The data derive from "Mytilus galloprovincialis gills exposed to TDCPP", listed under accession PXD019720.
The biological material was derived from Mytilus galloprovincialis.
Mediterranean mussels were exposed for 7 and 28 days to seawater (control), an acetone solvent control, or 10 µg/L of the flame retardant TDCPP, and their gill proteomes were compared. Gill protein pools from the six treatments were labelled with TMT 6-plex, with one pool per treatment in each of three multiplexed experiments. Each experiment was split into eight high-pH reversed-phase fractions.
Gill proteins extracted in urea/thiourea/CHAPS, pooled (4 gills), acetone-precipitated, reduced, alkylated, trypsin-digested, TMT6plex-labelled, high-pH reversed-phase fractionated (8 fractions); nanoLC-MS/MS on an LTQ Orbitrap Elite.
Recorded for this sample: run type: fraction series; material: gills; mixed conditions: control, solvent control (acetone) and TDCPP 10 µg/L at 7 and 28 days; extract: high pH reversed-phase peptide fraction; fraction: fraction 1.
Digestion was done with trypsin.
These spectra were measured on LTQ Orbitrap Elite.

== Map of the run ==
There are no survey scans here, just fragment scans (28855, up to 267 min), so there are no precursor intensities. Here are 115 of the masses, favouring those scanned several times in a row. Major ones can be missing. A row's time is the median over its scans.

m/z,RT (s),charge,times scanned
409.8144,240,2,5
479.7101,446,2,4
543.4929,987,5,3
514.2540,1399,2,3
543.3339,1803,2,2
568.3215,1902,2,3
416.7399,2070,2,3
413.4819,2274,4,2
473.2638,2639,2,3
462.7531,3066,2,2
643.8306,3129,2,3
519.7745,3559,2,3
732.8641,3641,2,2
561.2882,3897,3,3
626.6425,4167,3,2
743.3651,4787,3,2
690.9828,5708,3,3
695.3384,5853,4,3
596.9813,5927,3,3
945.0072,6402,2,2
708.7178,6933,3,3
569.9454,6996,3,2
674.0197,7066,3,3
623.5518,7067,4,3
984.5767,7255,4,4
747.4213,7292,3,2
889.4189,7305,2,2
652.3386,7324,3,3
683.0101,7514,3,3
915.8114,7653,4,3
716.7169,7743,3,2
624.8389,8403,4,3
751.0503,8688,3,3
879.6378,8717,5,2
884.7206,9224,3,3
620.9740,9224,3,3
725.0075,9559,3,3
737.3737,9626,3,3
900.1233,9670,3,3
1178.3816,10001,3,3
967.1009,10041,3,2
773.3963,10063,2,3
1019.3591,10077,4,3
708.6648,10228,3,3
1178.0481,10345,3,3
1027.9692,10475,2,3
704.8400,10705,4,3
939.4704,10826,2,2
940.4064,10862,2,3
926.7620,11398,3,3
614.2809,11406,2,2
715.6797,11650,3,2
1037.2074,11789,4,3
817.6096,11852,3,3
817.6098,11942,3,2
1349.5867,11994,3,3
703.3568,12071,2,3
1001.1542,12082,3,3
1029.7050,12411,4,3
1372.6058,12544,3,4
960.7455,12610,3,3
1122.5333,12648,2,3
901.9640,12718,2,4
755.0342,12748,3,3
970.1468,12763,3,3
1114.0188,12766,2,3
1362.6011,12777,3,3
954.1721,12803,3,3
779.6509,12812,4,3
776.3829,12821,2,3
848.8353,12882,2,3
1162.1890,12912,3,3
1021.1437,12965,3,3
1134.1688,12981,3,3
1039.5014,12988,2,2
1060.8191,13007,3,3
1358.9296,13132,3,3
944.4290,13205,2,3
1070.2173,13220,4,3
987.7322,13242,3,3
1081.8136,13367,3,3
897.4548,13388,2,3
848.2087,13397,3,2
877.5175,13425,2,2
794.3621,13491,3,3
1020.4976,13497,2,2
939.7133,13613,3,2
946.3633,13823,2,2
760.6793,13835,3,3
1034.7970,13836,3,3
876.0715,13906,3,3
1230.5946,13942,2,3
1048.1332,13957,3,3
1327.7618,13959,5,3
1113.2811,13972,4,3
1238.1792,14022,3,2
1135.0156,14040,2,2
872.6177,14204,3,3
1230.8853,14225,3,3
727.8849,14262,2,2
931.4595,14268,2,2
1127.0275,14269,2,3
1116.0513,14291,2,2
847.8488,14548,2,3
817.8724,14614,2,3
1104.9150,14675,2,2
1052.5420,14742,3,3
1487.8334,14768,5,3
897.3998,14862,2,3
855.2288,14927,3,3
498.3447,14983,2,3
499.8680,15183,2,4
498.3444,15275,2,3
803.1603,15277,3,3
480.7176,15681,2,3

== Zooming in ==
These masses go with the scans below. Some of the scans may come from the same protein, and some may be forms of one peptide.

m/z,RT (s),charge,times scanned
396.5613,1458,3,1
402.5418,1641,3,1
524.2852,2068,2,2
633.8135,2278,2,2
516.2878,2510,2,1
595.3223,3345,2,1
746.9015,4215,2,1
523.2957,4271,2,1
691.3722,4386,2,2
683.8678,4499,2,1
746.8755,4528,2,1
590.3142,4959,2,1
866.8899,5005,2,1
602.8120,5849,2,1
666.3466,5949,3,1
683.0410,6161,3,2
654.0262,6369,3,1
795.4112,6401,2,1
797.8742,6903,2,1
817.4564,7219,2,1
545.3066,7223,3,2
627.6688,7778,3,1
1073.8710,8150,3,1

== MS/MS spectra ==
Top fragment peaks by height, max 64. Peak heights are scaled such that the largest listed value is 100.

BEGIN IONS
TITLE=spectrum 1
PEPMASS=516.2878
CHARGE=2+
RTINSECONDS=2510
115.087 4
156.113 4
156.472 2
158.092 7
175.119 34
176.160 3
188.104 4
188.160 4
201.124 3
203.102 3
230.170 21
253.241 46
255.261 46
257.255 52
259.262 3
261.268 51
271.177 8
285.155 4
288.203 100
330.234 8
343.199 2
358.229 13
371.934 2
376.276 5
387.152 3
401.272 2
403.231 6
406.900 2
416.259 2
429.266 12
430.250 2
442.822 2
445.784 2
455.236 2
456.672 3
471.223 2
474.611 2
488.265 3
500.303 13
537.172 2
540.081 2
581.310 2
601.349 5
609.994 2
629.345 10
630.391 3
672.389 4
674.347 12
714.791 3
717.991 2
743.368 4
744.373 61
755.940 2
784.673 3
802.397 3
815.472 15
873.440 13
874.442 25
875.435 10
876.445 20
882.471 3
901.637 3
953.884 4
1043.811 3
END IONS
Fragment matches:
  175.119 y1+ +R
  288.203 y2+ +L
  403.231 y3+ +D
  674.347 y6+ +AAE
  358.229 b1+ +(tmt)-Q
  429.266 b2+ +A
  500.303 b3+ +A
  629.345 b4+ +E
  744.373 b5+ +D
  158.092 y1-NH3+
  271.177 y2-NH3+
  330.234 a1+
  401.272 a2+
  601.349 a4+
  387.152 int AAED
  230.170 tag ion
Peptide matches:
* (tmt)-QAAEDLR	secure
Source protein: Talin (MGAL_10B081162, A0A8B6F0P5)

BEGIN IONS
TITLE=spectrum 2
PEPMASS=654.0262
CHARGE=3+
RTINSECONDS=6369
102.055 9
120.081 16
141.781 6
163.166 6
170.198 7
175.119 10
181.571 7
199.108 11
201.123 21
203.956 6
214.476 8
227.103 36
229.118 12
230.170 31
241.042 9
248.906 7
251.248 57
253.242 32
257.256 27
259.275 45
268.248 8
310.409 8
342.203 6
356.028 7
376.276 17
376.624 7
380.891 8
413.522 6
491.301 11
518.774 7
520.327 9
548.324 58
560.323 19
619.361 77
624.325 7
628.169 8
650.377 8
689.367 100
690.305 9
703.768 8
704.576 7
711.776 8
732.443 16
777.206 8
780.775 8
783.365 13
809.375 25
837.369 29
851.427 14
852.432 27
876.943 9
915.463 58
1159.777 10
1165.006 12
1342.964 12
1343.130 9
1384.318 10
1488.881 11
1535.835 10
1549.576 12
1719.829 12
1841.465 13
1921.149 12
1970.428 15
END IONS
Fragment matches:
  376.276 y1+ +K(tmt)
  491.301 y2+ +D
  548.324 y3+ +G
  619.361 y4+ +A
  732.443 y5+ +I
  560.323 b3+ +K(tmt)SD
  689.367 b4+ +E
  915.463 b6+ +PE
  102.055 immonium E
  230.170 tag ion
Peptide matches:
* K(tmt)SDEPELEAIAGDK(tmt)	secure
Source protein: Uncharacterized protein (MGAL_10B005637, A0A8B6FYG0)

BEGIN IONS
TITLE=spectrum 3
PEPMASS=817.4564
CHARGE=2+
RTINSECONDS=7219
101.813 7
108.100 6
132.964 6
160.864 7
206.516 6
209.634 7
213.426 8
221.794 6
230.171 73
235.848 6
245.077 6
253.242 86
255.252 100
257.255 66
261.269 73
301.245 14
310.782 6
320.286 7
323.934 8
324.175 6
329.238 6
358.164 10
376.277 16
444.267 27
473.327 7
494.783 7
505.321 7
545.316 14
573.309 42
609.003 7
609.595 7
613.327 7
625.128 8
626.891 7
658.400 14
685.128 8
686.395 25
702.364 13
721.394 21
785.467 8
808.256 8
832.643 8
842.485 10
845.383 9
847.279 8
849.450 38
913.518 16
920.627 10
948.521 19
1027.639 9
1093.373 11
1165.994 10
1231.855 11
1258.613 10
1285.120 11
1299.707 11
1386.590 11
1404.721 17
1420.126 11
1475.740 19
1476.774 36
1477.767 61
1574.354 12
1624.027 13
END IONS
Fragment matches:
  376.277 y1+ +K(tmt)
  505.321 y2+ +E
  721.394 y4+ +SE
  849.450 y6+ +GA
  948.521 y7+ +V
  329.238 b1+ +(tmt)-V
  444.267 b2+ +D
  573.309 b3+ +E
  686.395 b4+ +I
  785.467 b5+ +V
  842.485 b6+ +G
  913.518 b7+ +A
  301.245 a1+
  545.316 a3+
  658.400 a4+
  358.164 int DEI
  230.171 tag ion
Peptide matches:
* (tmt)-VDEIVGASEEK(tmt)	secure
Source protein: Thioredoxin (MGAL_10B011122, A0A8B6H5W0)

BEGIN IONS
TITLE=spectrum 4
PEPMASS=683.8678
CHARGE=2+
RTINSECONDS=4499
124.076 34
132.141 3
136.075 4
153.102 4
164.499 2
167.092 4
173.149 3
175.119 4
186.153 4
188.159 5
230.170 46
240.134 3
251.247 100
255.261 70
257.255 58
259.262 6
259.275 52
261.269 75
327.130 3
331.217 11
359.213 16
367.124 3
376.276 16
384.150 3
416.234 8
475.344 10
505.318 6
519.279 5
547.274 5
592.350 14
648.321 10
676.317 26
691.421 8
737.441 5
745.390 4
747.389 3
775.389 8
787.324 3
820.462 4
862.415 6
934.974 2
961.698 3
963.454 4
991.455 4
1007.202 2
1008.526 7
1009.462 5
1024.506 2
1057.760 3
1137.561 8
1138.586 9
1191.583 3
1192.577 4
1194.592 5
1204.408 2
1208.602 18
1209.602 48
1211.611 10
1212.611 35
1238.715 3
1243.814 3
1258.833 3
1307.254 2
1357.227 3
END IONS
Fragment matches:
  376.276 y1+ +K(tmt)
  505.318 y2+ +E
  592.350 y3+ +S
  691.421 y4+ +V
  820.462 y5+ +E
  1008.526 y7+ +GM
  359.213 b1+ +(tmt)-E
  416.234 b2+ +G
  547.274 b3+ +M
  676.317 b4+ +E
  775.389 b5+ +V
  862.415 b6+ +S
  991.455 b7+ +E
  331.217 a1+
  519.279 a3+
  648.321 a4+
  747.389 a5+
  230.170 tag ion
Peptide matches:
* (tmt)-EGMEVSEK(tmt)	secure
Source protein: DUF5580 domain-containing protein (MGAL_10B053419, A0A8B6D7Z3)

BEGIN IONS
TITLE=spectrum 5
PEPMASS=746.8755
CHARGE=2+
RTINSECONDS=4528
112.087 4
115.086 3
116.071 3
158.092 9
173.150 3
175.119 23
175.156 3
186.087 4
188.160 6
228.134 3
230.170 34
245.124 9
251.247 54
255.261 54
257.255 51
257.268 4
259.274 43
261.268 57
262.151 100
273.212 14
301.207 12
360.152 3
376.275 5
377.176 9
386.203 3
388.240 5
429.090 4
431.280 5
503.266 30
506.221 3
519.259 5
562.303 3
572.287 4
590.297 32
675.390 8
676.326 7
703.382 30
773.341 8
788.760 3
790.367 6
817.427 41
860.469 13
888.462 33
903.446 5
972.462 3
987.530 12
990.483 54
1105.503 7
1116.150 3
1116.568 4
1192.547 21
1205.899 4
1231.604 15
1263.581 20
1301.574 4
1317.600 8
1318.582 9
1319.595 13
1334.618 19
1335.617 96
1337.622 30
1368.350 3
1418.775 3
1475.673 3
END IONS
Fragment matches:
  175.119 y1+ +R
  262.151 y2+ +S
  377.176 y3+ +D
  506.221 y4+ +E
  676.326 y6+ +AV
  790.367 y7+ +N
  903.446 y8+ +I
  990.483 y9+ +S
  1105.503 y10+ +D
  1192.547 y11+ +S
  301.207 b1+ +(tmt)-A
  388.240 b2+ +S
  503.266 b3+ +D
  590.297 b4+ +S
  703.382 b5+ +I
  817.427 b6+ +N
  888.462 b7+ +A
  987.530 b8+ +V
  1116.568 b9+ +E
  1231.604 b10+ +D
  158.092 y1-NH3+
  245.124 y2-NH3+
  360.152 y3-NH3+
  773.341 y7-NH3+
  572.287 b4-H2O+
  273.212 a1+
  562.303 a4+
  675.390 a5+
  860.469 a7+
  186.087 int NA
  228.134 int IN
  386.203 int SINA
  112.087 immonium R-NH3
  230.170 tag ion
Peptide matches:
* (tmt)-ASDSINAVEDSR	secure
Source protein: Formin-binding protein 1 (MGAL_10B045185, A0A8B6GB63)

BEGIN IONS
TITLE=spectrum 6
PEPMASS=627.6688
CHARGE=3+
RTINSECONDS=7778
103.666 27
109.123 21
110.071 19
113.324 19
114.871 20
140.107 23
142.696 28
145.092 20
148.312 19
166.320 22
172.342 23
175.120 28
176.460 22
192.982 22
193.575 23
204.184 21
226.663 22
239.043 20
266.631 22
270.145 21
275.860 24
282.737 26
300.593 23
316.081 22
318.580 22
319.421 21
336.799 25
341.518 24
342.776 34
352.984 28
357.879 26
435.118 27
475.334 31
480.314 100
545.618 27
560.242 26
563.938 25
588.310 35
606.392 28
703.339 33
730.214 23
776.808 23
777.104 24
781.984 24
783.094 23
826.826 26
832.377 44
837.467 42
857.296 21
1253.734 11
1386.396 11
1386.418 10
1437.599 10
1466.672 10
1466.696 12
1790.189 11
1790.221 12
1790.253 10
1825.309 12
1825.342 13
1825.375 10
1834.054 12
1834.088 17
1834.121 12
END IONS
Fragment matches:
  175.120 y1+ +R
  588.310 y5+
  703.339 y6+ +D
  832.377 y7+ +E
  480.314 b2+ +(tmt)-LH
  837.467 b5+ +LED
  110.071 immonium H
Peptide matches:
* (tmt)-LHLEDVLEDSPQTR	probable
Source protein: DCC-interacting protein 13 alpha (MGAL_10B013385, A0A8B6C3Q9)

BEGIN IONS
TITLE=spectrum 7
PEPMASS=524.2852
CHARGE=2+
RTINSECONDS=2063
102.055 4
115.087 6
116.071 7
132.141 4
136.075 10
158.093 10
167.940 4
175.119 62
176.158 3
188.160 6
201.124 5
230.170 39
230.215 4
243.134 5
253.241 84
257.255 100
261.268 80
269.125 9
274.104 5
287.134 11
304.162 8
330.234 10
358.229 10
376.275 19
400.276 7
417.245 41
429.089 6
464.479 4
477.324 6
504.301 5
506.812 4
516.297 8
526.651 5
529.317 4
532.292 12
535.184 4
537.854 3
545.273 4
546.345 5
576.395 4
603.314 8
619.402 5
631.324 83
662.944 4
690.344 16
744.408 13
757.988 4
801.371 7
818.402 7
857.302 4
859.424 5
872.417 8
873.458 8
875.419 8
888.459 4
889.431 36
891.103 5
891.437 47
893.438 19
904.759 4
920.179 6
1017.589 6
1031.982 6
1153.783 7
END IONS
Fragment matches:
  175.119 y1+ +R
  304.162 y2+ +E
  417.245 y3+ +I
  603.314 y5+ +AD
  690.344 y6+ +S
  358.229 b1+ +(tmt)-Q
  516.297 b3+ +SA
  631.324 b4+ +D
  744.408 b5+ +I
  873.458 b6+ +E
  158.093 y1-NH3+
  287.134 y2-NH3+
  330.234 a1+
  274.104 int SAD
  102.055 immonium E
  230.170 tag ion
Peptide matches:
* (tmt)-QSADIER	secure
Source protein: Formin-binding protein 1 (MGAL_10B045185, A0A8B6GB63)

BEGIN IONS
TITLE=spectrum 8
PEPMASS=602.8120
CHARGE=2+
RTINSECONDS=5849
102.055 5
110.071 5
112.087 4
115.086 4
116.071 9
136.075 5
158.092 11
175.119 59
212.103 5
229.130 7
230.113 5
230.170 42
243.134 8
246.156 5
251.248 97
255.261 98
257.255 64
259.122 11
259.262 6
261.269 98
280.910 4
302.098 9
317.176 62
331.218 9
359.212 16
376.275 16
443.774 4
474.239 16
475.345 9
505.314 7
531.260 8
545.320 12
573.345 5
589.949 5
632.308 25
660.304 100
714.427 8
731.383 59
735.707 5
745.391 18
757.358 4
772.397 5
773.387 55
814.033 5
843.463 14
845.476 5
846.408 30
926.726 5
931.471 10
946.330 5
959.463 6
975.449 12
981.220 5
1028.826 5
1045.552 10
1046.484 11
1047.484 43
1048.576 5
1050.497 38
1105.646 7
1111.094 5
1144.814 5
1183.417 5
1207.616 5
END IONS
Fragment matches:
  175.119 y1+ +R
  246.156 y2+ +A
  545.320 y4+ +LW
  731.383 y6+ +GE
  846.408 y7+ +D
  359.212 b1+ +(tmt)-E
  474.239 b2+ +D
  531.260 b3+ +G
  660.304 b4+ +E
  773.387 b5+ +L
  959.463 b6+ +W
  158.092 y1-NH3+
  229.130 y2-NH3+
  331.218 a1+
  632.308 a4+
  745.391 a5+
  931.471 a6+
  302.098 int DGE
  102.055 immonium E
  112.087 immonium R-NH3
  230.170 tag ion
Peptide matches:
* (tmt)-EDGELWAR	secure
Source protein: Exonuclease 3'-5' domain-containing protein 1 (MGAL_10B046165, A0A8B6GUT5)

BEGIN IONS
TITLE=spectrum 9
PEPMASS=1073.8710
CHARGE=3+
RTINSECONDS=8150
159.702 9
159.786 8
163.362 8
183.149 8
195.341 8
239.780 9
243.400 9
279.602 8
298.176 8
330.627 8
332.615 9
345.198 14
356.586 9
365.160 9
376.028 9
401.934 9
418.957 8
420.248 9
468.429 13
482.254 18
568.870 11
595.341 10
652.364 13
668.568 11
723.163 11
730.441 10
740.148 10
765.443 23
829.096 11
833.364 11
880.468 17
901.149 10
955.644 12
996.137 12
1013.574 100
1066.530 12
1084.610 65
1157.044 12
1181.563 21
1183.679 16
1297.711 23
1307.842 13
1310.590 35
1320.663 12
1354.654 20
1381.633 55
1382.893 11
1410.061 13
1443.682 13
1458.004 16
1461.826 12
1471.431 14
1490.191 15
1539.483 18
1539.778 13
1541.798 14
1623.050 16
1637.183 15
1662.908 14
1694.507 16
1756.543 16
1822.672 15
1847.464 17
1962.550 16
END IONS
Fragment matches:
  1013.574 y9+
  1084.610 y10+ +A
  1183.679 y11+ +V
  1297.711 y12+ +N
  1541.798 y14+ +ED
  345.198 b1+ +(tmt)-D
  482.254 b2+ +H
  595.341 b3+ +L
  298.176 b3++
  652.364 b4+ +G
  765.443 b5+ +I
  880.468 b6+ +D
  1066.530 b8+ +GE
  1181.563 b9+ +D
  1310.590 b10+ +E
  1381.633 b11+ +A
Peptide matches:
* (tmt)-DHLGIDGEDEAPISEDNVAPSQATIIQR	secure
Source protein: Talin (MGAL_10B081162, A0A8B6F0P5)

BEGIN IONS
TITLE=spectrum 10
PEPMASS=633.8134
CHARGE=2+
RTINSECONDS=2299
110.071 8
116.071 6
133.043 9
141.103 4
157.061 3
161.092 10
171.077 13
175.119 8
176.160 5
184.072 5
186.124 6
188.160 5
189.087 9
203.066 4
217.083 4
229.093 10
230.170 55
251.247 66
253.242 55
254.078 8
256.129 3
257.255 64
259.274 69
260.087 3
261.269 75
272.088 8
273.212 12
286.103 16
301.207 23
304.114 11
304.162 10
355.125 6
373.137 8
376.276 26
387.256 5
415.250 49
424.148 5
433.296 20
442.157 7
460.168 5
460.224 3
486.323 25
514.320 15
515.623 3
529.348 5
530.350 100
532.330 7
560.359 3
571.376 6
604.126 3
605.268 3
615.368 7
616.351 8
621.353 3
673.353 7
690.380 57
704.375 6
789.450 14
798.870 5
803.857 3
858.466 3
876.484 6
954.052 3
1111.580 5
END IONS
Fragment matches:
  376.276 y1+ +K(tmt)
  433.296 y2+ +G
  530.350 y3+ +P
  690.380 y4+ +C(cam)
  789.450 y5+ +V
  876.484 y6+ +S
  189.087 b2+ +ST
  304.114 b3+ +D
  673.353 y4-NH3+
  858.466 y6-H2O+
  171.077 b2-H2O+
  286.103 b3-H2O+
  373.137 b4-H2O+
  460.168 b5-H2O+
  161.092 a2+
  133.043 immonium C(cam)
  230.170 tag ion
Peptide matches:
* STDSSVC(cam)PGK(tmt)	secure
Source protein: SUEL-type lectin domain-containing protein (MGAL_10B065918, A0A8B6CG91)

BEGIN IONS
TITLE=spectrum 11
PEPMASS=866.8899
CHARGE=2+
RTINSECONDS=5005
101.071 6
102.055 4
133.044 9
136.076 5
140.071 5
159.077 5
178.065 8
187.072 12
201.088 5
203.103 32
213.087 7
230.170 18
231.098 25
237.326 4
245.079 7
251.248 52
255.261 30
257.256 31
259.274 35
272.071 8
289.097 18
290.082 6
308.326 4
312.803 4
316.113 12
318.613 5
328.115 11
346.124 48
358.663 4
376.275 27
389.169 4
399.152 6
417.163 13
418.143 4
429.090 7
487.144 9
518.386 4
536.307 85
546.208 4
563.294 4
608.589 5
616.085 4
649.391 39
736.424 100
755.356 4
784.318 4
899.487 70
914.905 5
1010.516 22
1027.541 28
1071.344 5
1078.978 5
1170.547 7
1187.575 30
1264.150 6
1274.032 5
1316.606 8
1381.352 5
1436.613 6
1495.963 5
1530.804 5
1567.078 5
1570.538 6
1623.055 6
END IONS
Fragment matches:
  376.275 y1+ +K(tmt)
  536.307 y2+ +C(cam)
  649.391 y3+ +I
  736.424 y4+ +S
  899.487 y5+ +Y
  1027.541 y6+ +Q
  1187.575 y7+ +C(cam)
  231.098 b2+ +TE
  346.124 b3+ +D
  417.163 b4+ +A
  546.208 b5+ +E
  1010.516 y6-NH3+
  1170.547 y7-NH3+
  213.087 b2-H2O+
  328.115 b3-H2O+
  399.152 b4-H2O+
  203.103 a2+
  389.169 a4+
  159.077 int DA-CO
  187.072 int DA
  201.088 int AE
  245.079 int ED
  272.071 int EC(cam)-H2O
  289.097 int C(cam)Q
  290.082 int EC(cam)
  316.113 int EDA
  101.071 immonium Q
  102.055 immonium E
  133.044 immonium C(cam)
  136.076 immonium Y
  230.170 tag ion
Peptide matches:
* TEDAEC(cam)QYSIC(cam)K(tmt)	secure
Source protein: Uncharacterized protein (MGAL_10B005637, A0A8B6FYG0)

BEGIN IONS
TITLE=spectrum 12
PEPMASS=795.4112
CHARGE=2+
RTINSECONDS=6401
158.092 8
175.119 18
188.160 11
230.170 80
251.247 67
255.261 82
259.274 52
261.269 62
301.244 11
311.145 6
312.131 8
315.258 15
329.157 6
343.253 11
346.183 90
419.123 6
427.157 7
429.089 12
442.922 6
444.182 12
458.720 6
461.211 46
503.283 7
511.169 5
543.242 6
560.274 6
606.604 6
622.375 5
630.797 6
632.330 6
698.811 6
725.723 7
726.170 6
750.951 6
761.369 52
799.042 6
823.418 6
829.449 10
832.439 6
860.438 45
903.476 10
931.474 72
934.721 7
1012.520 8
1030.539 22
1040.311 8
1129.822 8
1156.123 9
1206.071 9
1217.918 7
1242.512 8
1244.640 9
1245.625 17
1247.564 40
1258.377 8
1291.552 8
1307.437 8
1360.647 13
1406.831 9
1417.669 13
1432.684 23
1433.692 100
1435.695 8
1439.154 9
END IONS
Fragment matches:
  175.119 y1+ +R
  346.183 y3+ +GN
  461.211 y4+ +N(deam)
  560.274 y5+ +V
  829.449 y8+ +VAV
  1247.564 y11+ +C(cam)EE
  343.253 b1+ +(tmt)-I
  503.283 b2+ +C(cam)
  632.330 b3+ +E
  761.369 b4+ +E
  860.438 b5+ +V
  931.474 b6+ +A
  1030.539 b7+ +V
  1244.640 b9+ +VN(deam)
  158.092 y1-NH3+
  329.157 y3-NH3+
  444.182 y4-NH3+
  1012.520 b7-H2O+
  315.258 a1+
  832.439 a5+
  903.476 a6+
  419.123 int C(cam)EE
  230.170 tag ion
Peptide matches:
* (tmt)-IC(cam)EEVAVVN(deam)GNR	secure
Source protein: Uncharacterized protein (MGAL_10B062018, A0A8B6DP87)

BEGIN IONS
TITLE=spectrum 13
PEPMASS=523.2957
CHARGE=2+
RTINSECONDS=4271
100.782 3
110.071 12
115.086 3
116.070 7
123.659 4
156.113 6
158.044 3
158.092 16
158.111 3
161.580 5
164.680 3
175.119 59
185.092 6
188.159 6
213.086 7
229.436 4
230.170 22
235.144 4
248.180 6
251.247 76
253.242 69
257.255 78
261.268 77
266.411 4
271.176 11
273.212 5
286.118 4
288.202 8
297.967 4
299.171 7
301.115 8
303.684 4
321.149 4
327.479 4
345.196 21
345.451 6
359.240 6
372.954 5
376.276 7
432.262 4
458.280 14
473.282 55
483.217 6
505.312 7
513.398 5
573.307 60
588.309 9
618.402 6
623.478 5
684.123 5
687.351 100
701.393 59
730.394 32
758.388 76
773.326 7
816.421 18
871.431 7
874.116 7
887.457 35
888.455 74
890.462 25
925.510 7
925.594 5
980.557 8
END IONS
Fragment matches:
  175.119 y1+ +R
  288.202 y2+ +I
  359.240 y3+ +A
  473.282 y4+ +N
  588.309 y5+ +D
  701.393 y6+ +I
  345.196 b1+ +(tmt)-D
  458.280 b2+ +I
  573.307 b3+ +D
  687.351 b4+ +N
  758.388 b5+ +A
  158.092 y1-NH3+
  271.176 y2-NH3+
  730.394 a5+
  299.171 int NAI
  301.115 int DNA
  230.170 tag ion
Peptide matches:
* (tmt)-DIDNAIR	secure
Source protein: Talin (MGAL_10B081162, A0A8B6F0P5)

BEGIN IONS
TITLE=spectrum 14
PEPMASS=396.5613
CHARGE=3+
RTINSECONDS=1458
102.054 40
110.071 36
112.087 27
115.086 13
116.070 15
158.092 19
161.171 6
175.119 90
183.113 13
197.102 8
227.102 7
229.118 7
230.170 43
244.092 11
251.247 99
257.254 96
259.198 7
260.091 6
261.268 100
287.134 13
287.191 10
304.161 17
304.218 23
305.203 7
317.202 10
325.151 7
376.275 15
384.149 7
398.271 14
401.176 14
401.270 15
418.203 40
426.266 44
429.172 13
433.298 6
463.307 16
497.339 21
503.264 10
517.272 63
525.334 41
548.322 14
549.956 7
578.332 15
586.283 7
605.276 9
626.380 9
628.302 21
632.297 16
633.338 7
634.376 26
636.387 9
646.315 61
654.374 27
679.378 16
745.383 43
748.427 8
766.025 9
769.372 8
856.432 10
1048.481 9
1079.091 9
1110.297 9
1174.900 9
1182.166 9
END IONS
Fragment matches:
  175.119 y1+ +R
  304.161 y2+ +E
  418.203 y3+ +N
  517.272 y4+ +V
  646.315 y5+ +E
  745.383 y6+ +V
  287.191 b1+ +(tmt)-G
  158.092 y1-NH3+
  287.134 y2-NH3+
  401.176 y3-NH3+
  628.302 y5-H2O+
  426.266 b2-NH3+
  525.334 b3-NH3+
  654.374 b4-NH3+
  259.198 a1+
  102.054 immonium E
  112.087 immonium R-NH3
  230.170 tag ion
Peptide matches:
* (tmt)-GRVEVNER	secure
Source protein: Dihydrolipoyl dehydrogenase (MGAL_10B044191, A0A8B6DQH5)

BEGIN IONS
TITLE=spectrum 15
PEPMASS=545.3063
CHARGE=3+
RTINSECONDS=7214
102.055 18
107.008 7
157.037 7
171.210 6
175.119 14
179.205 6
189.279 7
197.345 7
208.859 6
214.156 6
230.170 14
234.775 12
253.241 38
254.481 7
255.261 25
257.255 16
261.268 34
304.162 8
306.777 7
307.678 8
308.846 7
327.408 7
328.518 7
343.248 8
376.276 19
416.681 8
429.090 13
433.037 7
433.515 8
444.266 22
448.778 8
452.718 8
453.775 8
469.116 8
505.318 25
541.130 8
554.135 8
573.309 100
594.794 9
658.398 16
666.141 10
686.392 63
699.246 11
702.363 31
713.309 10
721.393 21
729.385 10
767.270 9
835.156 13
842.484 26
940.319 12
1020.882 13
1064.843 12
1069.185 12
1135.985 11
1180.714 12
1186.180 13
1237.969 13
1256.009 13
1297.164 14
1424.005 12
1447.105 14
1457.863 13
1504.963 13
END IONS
Same neutral mass as scan 3, at another charge and at about the same time. Recurring here: that scan's b2+, b3+, b4+, b6+, y1+, y2+ and y4+.
Fragment matches:
  376.276 y1+ +K(tmt)
  505.318 y2+ +E
  721.393 y4+ +SE
  444.266 b2+ +(tmt)-VD
  573.309 b3+ +E
  686.392 b4+ +I
  842.484 b6+ +VG
  658.398 a4+
  102.055 immonium E
  230.170 tag ion
Peptide matches:
* (tmt)-VDEIVGASEEK(tmt)	secure
Source protein: Thioredoxin (MGAL_10B011122, A0A8B6H5W0)

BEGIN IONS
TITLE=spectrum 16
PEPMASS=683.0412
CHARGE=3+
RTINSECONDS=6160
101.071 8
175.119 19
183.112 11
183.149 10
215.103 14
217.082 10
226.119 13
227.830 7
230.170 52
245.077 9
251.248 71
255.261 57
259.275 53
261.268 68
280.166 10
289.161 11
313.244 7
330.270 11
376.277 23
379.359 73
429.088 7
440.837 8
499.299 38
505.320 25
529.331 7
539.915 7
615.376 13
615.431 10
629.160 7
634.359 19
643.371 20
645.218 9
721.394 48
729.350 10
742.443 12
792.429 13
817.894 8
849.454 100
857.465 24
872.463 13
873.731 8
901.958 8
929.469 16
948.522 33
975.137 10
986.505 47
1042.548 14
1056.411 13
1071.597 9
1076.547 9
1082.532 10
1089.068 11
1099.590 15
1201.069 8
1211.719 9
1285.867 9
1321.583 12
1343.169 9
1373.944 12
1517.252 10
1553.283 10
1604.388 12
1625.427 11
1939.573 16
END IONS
Compared with scan 3, this peptide measures about 413.20 Da heavier. Recurring here: scan 3's y1+, y2+, y4+, y6+ and y7+. Moved by the same mass: that scan's b1+ to 742.443 (b5+ here), b2+ to 857.465 (b6+ here), b3+ to 986.505 (b7+ here), b4+ to 1099.590 (b8+ here).
Fragment matches:
  376.277 y1+ +K(tmt)
  505.320 y2+ +E
  634.359 y3+ +E
  721.394 y4+ +S
  792.429 y5+ +A
  849.454 y6+ +G
  948.522 y7+ +V
  643.371 b4+
  742.443 b5+ +V
  857.465 b6+ +D
  986.505 b7+ +E
  1099.590 b8+ +I
  615.376 a4+
  1071.597 a8+
  529.331 int GNK(tmt)
  230.170 tag ion
Peptide matches:
* NGNK(tmt)VDEIVGASEEK(tmt)	secure
Source protein: Thioredoxin (MGAL_10B011122, A0A8B6H5W0)

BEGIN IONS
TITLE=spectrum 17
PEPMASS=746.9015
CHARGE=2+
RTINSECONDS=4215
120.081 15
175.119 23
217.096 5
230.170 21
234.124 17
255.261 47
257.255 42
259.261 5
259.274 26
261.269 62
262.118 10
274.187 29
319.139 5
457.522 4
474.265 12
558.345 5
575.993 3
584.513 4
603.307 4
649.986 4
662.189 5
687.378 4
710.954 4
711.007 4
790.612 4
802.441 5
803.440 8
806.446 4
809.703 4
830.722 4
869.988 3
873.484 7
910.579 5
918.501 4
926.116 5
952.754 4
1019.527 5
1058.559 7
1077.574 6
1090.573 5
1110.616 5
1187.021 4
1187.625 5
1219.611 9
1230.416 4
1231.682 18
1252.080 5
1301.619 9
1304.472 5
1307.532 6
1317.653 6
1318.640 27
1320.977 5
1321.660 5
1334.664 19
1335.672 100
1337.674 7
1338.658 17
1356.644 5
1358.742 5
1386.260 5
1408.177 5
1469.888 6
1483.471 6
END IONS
Fragment matches:
  175.119 y1+ +R
  274.187 y2+ +V
  474.265 y4+ +AE
  603.307 y5+ +E
  1231.682 y9+
  262.118 b2+ +NF
  319.139 b3+ +G
  1019.527 b7+
  1090.573 b8+ +A
  1219.611 b9+ +E
  1058.559 y7-NH3+
  234.124 a2+
  558.345 int K(tmt)EA
  120.081 immonium F
  230.170 tag ion
Peptide matches:
* NFGVDK(tmt)EAEVR	secure
Source protein: Uncharacterized protein (MGAL_10B004155, A0A8B6H9Y8)

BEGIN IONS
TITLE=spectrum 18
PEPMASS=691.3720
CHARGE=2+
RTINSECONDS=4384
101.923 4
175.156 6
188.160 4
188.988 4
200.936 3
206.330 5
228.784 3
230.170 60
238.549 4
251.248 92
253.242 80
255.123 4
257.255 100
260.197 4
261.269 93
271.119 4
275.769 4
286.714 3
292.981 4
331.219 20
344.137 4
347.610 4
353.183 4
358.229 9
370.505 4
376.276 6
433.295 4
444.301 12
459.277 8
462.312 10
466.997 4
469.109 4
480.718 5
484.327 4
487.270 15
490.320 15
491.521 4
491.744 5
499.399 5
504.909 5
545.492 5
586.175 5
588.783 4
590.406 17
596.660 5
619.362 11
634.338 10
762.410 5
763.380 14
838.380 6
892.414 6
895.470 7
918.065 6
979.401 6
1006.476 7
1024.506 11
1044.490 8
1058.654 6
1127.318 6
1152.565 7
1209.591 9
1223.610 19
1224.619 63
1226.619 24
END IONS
Fragment matches:
  376.276 y1+ +K(tmt)
  433.295 y2+ +G
  490.320 y3+ +G
  619.362 y4+ +E
  895.470 y6+ +FE
  1024.506 y7+ +E
  358.229 b1+ +(tmt)-Q
  487.270 b2+ +E
  634.338 b3+ +F
  763.380 b4+ +E
  892.414 b5+ +E
  1006.476 b7+ +GG
  459.277 a2+
  230.170 tag ion
Peptide matches:
* (tmt)-QEFEEGGK(tmt)	probable
Source protein: Uncharacterized protein (MGAL_10B054467, A0A8B6HED4)

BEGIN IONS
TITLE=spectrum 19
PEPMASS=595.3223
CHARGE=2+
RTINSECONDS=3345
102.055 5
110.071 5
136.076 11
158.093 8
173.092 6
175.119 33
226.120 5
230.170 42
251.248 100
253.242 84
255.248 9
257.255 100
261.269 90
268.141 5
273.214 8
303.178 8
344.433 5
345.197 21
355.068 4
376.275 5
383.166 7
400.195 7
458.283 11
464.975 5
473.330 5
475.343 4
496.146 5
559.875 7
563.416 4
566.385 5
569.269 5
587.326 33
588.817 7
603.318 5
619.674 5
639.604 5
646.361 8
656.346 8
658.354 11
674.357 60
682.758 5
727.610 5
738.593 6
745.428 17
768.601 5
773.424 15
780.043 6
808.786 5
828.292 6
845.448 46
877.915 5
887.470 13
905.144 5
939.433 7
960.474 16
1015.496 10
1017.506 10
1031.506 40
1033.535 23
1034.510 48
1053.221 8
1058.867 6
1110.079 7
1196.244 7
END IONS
Fragment matches:
  175.119 y1+ +R
  303.178 y2+ +Q
  603.318 y5+ +SVN
  845.448 y7+ +IE
  345.197 b1+ +(tmt)-D
  458.283 b2+ +I
  587.326 b3+ +E
  674.357 b4+ +S
  773.424 b5+ +V
  887.470 b6+ +N
  158.093 y1-NH3+
  400.195 y3-NH3+
  656.346 b4-H2O+
  646.361 a4+
  745.428 a5+
  102.055 immonium E
  230.170 tag ion
Peptide matches:
* (tmt)-DIESVNQR	secure
Source protein: Alpha-(1,6)-fucosyltransferase (MGAL_10B064923, A0A8B6DTI6)

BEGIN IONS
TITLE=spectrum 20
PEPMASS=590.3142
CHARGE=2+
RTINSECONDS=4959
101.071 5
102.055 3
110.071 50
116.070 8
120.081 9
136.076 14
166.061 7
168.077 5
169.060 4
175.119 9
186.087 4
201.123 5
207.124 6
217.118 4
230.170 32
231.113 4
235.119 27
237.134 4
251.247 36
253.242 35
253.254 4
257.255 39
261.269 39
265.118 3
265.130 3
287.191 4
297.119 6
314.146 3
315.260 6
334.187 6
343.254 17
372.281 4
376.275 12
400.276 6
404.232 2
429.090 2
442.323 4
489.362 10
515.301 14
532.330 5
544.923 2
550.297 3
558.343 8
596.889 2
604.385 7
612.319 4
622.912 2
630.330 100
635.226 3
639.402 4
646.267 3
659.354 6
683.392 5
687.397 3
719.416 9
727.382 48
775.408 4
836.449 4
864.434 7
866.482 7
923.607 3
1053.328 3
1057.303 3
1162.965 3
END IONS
Fragment matches:
  116.070 y1+ +P
  217.118 y2+ +T
  550.297 y5+ +PHV
  287.191 b1+ +(tmt)-G
  400.276 b2+ +I
  515.301 b3+ +D
  630.330 b4+ +D
  727.382 b5+ +P
  864.434 b6+ +H
  612.319 b4-H2O+
  372.281 a2+
  836.449 a6+
  334.187 int PHV
  110.071 immonium H
  230.170 tag ion
Peptide matches:
* (tmt)-GIDDPHVTP	secure
Source protein: Uncharacterized protein (MGAL_10B053755, A0A8B6H6H8)

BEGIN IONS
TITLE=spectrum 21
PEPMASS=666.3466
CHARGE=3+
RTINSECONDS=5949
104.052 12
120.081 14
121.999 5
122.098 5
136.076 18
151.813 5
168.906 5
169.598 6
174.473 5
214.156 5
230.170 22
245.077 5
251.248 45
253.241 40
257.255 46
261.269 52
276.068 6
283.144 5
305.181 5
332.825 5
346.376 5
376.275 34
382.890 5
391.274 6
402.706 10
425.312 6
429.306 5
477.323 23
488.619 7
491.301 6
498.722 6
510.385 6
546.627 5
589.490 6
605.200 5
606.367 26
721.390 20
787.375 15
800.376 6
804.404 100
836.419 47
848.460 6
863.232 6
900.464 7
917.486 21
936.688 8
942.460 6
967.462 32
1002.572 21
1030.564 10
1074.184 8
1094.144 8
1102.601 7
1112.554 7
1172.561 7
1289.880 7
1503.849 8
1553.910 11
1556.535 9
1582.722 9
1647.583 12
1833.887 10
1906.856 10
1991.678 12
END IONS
Fragment matches:
  376.275 y1+ +K(tmt)
  477.323 y2+ +T
  606.367 y3+ +E
  721.390 y4+ +D
  836.419 y5+ +D
  967.462 y6+ +M
  804.404 b5+
  402.706 b5++
  917.486 b6+ +I
  1030.564 b7+ +L
  787.375 b5-NH3+
  900.464 b6-NH3+
  1002.572 a7+
  104.052 immonium M
  230.170 tag ion
Peptide matches:
* (tmt)-RSDTDILMDDETK(tmt)	secure
Source protein: Solute carrier family 66 member 2 (MGAL_10B059205, A0A8B6E042)

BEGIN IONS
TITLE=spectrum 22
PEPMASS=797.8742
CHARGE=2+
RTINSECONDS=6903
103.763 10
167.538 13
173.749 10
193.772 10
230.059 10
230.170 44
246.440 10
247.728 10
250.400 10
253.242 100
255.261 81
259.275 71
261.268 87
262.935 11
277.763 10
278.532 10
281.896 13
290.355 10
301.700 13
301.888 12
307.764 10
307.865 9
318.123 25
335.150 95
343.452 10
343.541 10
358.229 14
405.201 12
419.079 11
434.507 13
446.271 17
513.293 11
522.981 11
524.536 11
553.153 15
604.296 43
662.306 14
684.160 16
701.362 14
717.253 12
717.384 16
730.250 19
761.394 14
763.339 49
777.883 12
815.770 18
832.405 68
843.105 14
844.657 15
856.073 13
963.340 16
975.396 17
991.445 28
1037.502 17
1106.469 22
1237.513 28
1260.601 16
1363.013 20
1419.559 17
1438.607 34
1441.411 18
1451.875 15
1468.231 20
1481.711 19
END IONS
Fragment matches:
  335.150 y2+ +C(cam)R
  763.339 y6+
  991.445 y8+ +ID
  1106.469 y9+ +D
  1237.513 y10+ +M
  358.229 b1+ +(tmt)-Q
  604.296 b3+ +MD
  717.384 b4+ +I
  832.405 b5+ +D
  1260.601 b9+
  318.123 y2-NH3+
  230.170 tag ion
Peptide matches:
* (tmt)-QMDIDLAEDC(cam)R	secure
Source protein: Amine oxidase domain-containing protein (MGAL_10B084711, A0A8B6G0C0)

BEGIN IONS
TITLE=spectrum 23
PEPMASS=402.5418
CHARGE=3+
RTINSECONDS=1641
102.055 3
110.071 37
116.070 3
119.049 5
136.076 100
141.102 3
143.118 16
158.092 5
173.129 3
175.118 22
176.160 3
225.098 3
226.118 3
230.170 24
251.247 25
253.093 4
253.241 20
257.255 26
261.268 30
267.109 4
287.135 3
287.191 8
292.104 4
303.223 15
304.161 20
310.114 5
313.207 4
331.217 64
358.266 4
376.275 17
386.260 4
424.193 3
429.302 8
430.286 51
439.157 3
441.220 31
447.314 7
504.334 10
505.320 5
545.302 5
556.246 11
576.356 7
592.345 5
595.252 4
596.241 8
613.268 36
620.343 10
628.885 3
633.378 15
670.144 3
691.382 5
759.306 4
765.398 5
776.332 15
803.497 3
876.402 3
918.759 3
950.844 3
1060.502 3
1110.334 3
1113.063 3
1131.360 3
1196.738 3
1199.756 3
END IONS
Fragment matches:
  175.118 y1+ +R
  304.161 y2+ +E
  441.220 y3+ +H
  556.246 y4+ +D
  613.268 y5+ +G
  776.332 y6+ +Y
  331.217 b1+ +(tmt)-T
  430.286 b2+ +V
  765.398 b5+ +YGD
  158.092 y1-NH3+
  287.135 y2-NH3+
  424.193 y3-NH3+
  595.252 y5-H2O+
  596.241 y5-NH3+
  759.306 y6-NH3+
  303.223 a1+
  225.098 int DH-CO
  253.093 int DH
  267.109 int HE
  310.114 int GDH
  439.157 int GDHE
  102.055 immonium E
  110.071 immonium H
  136.076 immonium Y
  230.170 tag ion
Peptide matches:
* (tmt)-TVYGDHER	secure
Source protein: acetate--CoA ligase (MGAL_10B092224A, A0A8B6DFH9)

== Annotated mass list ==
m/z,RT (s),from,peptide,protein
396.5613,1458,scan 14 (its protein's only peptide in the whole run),(tmt)-GRVEVNER,Dihydrolipoyl dehydrogenase (A0A8B6DQH5) (rests on one peptide)
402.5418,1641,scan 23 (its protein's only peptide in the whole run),(tmt)-TVYGDHER,acetate--CoA ligase (A0A8B6DFH9) (rests on one peptide)
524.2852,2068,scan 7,(tmt)-QSADIER,Formin-binding protein 1 (A0A8B6GB63)
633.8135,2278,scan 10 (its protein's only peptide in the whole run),STDSSVC(cam)PGK(tmt),SUEL-type lectin domain-containing protein (A0A8B6CG91) (rests on one peptide)
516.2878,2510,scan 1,(tmt)-QAAEDLR,Talin (A0A8B6F0P5)
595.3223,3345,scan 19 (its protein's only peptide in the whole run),(tmt)-DIESVNQR,"Alpha-(1,6)-fucosyltransferase (A0A8B6DTI6) (rests on one peptide)"
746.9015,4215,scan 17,NFGVDK(tmt)EAEVR,Uncharacterized protein (A0A8B6H9Y8)
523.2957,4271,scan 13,(tmt)-DIDNAIR,Talin (A0A8B6F0P5)
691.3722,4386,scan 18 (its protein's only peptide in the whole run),(tmt)-QEFEEGGK(tmt),Uncharacterized protein (A0A8B6HED4) (rests on one peptide)
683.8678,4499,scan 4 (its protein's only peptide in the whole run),(tmt)-EGMEVSEK(tmt),DUF5580 domain-containing protein (A0A8B6D7Z3) (rests on one peptide)
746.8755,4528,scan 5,(tmt)-ASDSINAVEDSR,Formin-binding protein 1 (A0A8B6GB63)
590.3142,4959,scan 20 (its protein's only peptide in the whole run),(tmt)-GIDDPHVTP,Uncharacterized protein (A0A8B6H6H8) (rests on one peptide)
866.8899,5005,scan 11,TEDAEC(cam)QYSIC(cam)K(tmt),Uncharacterized protein (A0A8B6FYG0)
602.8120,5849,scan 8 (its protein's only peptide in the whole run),(tmt)-EDGELWAR,Exonuclease 3'-5' domain-containing protein 1 (A0A8B6GUT5) (rests on one peptide)
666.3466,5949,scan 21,(tmt)-RSDTDILMDDETK(tmt),Solute carrier family 66 member 2 (A0A8B6E042)
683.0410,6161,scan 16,NGNK(tmt)VDEIVGASEEK(tmt),Thioredoxin (A0A8B6H5W0)
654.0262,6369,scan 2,K(tmt)SDEPELEAIAGDK(tmt),Uncharacterized protein (A0A8B6FYG0)
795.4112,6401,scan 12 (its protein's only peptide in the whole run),(tmt)-IC(cam)EEVAVVN(deam)GNR,Uncharacterized protein (A0A8B6DP87) (rests on one peptide)
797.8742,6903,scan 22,(tmt)-QMDIDLAEDC(cam)R,Amine oxidase domain-containing protein (A0A8B6G0C0)
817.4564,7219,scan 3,(tmt)-VDEIVGASEEK(tmt),Thioredoxin (A0A8B6H5W0)
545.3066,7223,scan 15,(tmt)-VDEIVGASEEK(tmt),Thioredoxin (A0A8B6H5W0)
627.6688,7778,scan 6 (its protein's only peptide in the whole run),(tmt)-LHLEDVLEDSPQTR,DCC-interacting protein 13 alpha (A0A8B6C3Q9) (rests on one peptide)
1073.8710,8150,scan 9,(tmt)-DHLGIDGEDEAPISEDNVAPSQATIIQR,Talin (A0A8B6F0P5)

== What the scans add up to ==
- Scans 1, 9 and 13: 3 peptides of Talin (MGAL_10B081162, A0A8B6F0P5). These scans cover residues 413-440, 906-912 and 1221-1227 of its 1510 residues.
- Scans 2 and 11: 2 peptides of Uncharacterized protein (MGAL_10B005637, A0A8B6FYG0). These scans cover residues 588-601 and 712-723 of its 1011 residues.
- Scans 3, 15 and 16: 2 peptides of Thioredoxin (MGAL_10B011122, A0A8B6H5W0). These scans cover residues 82-96 of its 105 residues.
- Scans 5 and 7: 2 peptides of Formin-binding protein 1 (MGAL_10B045185, A0A8B6GB63). These scans cover residues 245-251 and 267-278 of its 591 residues.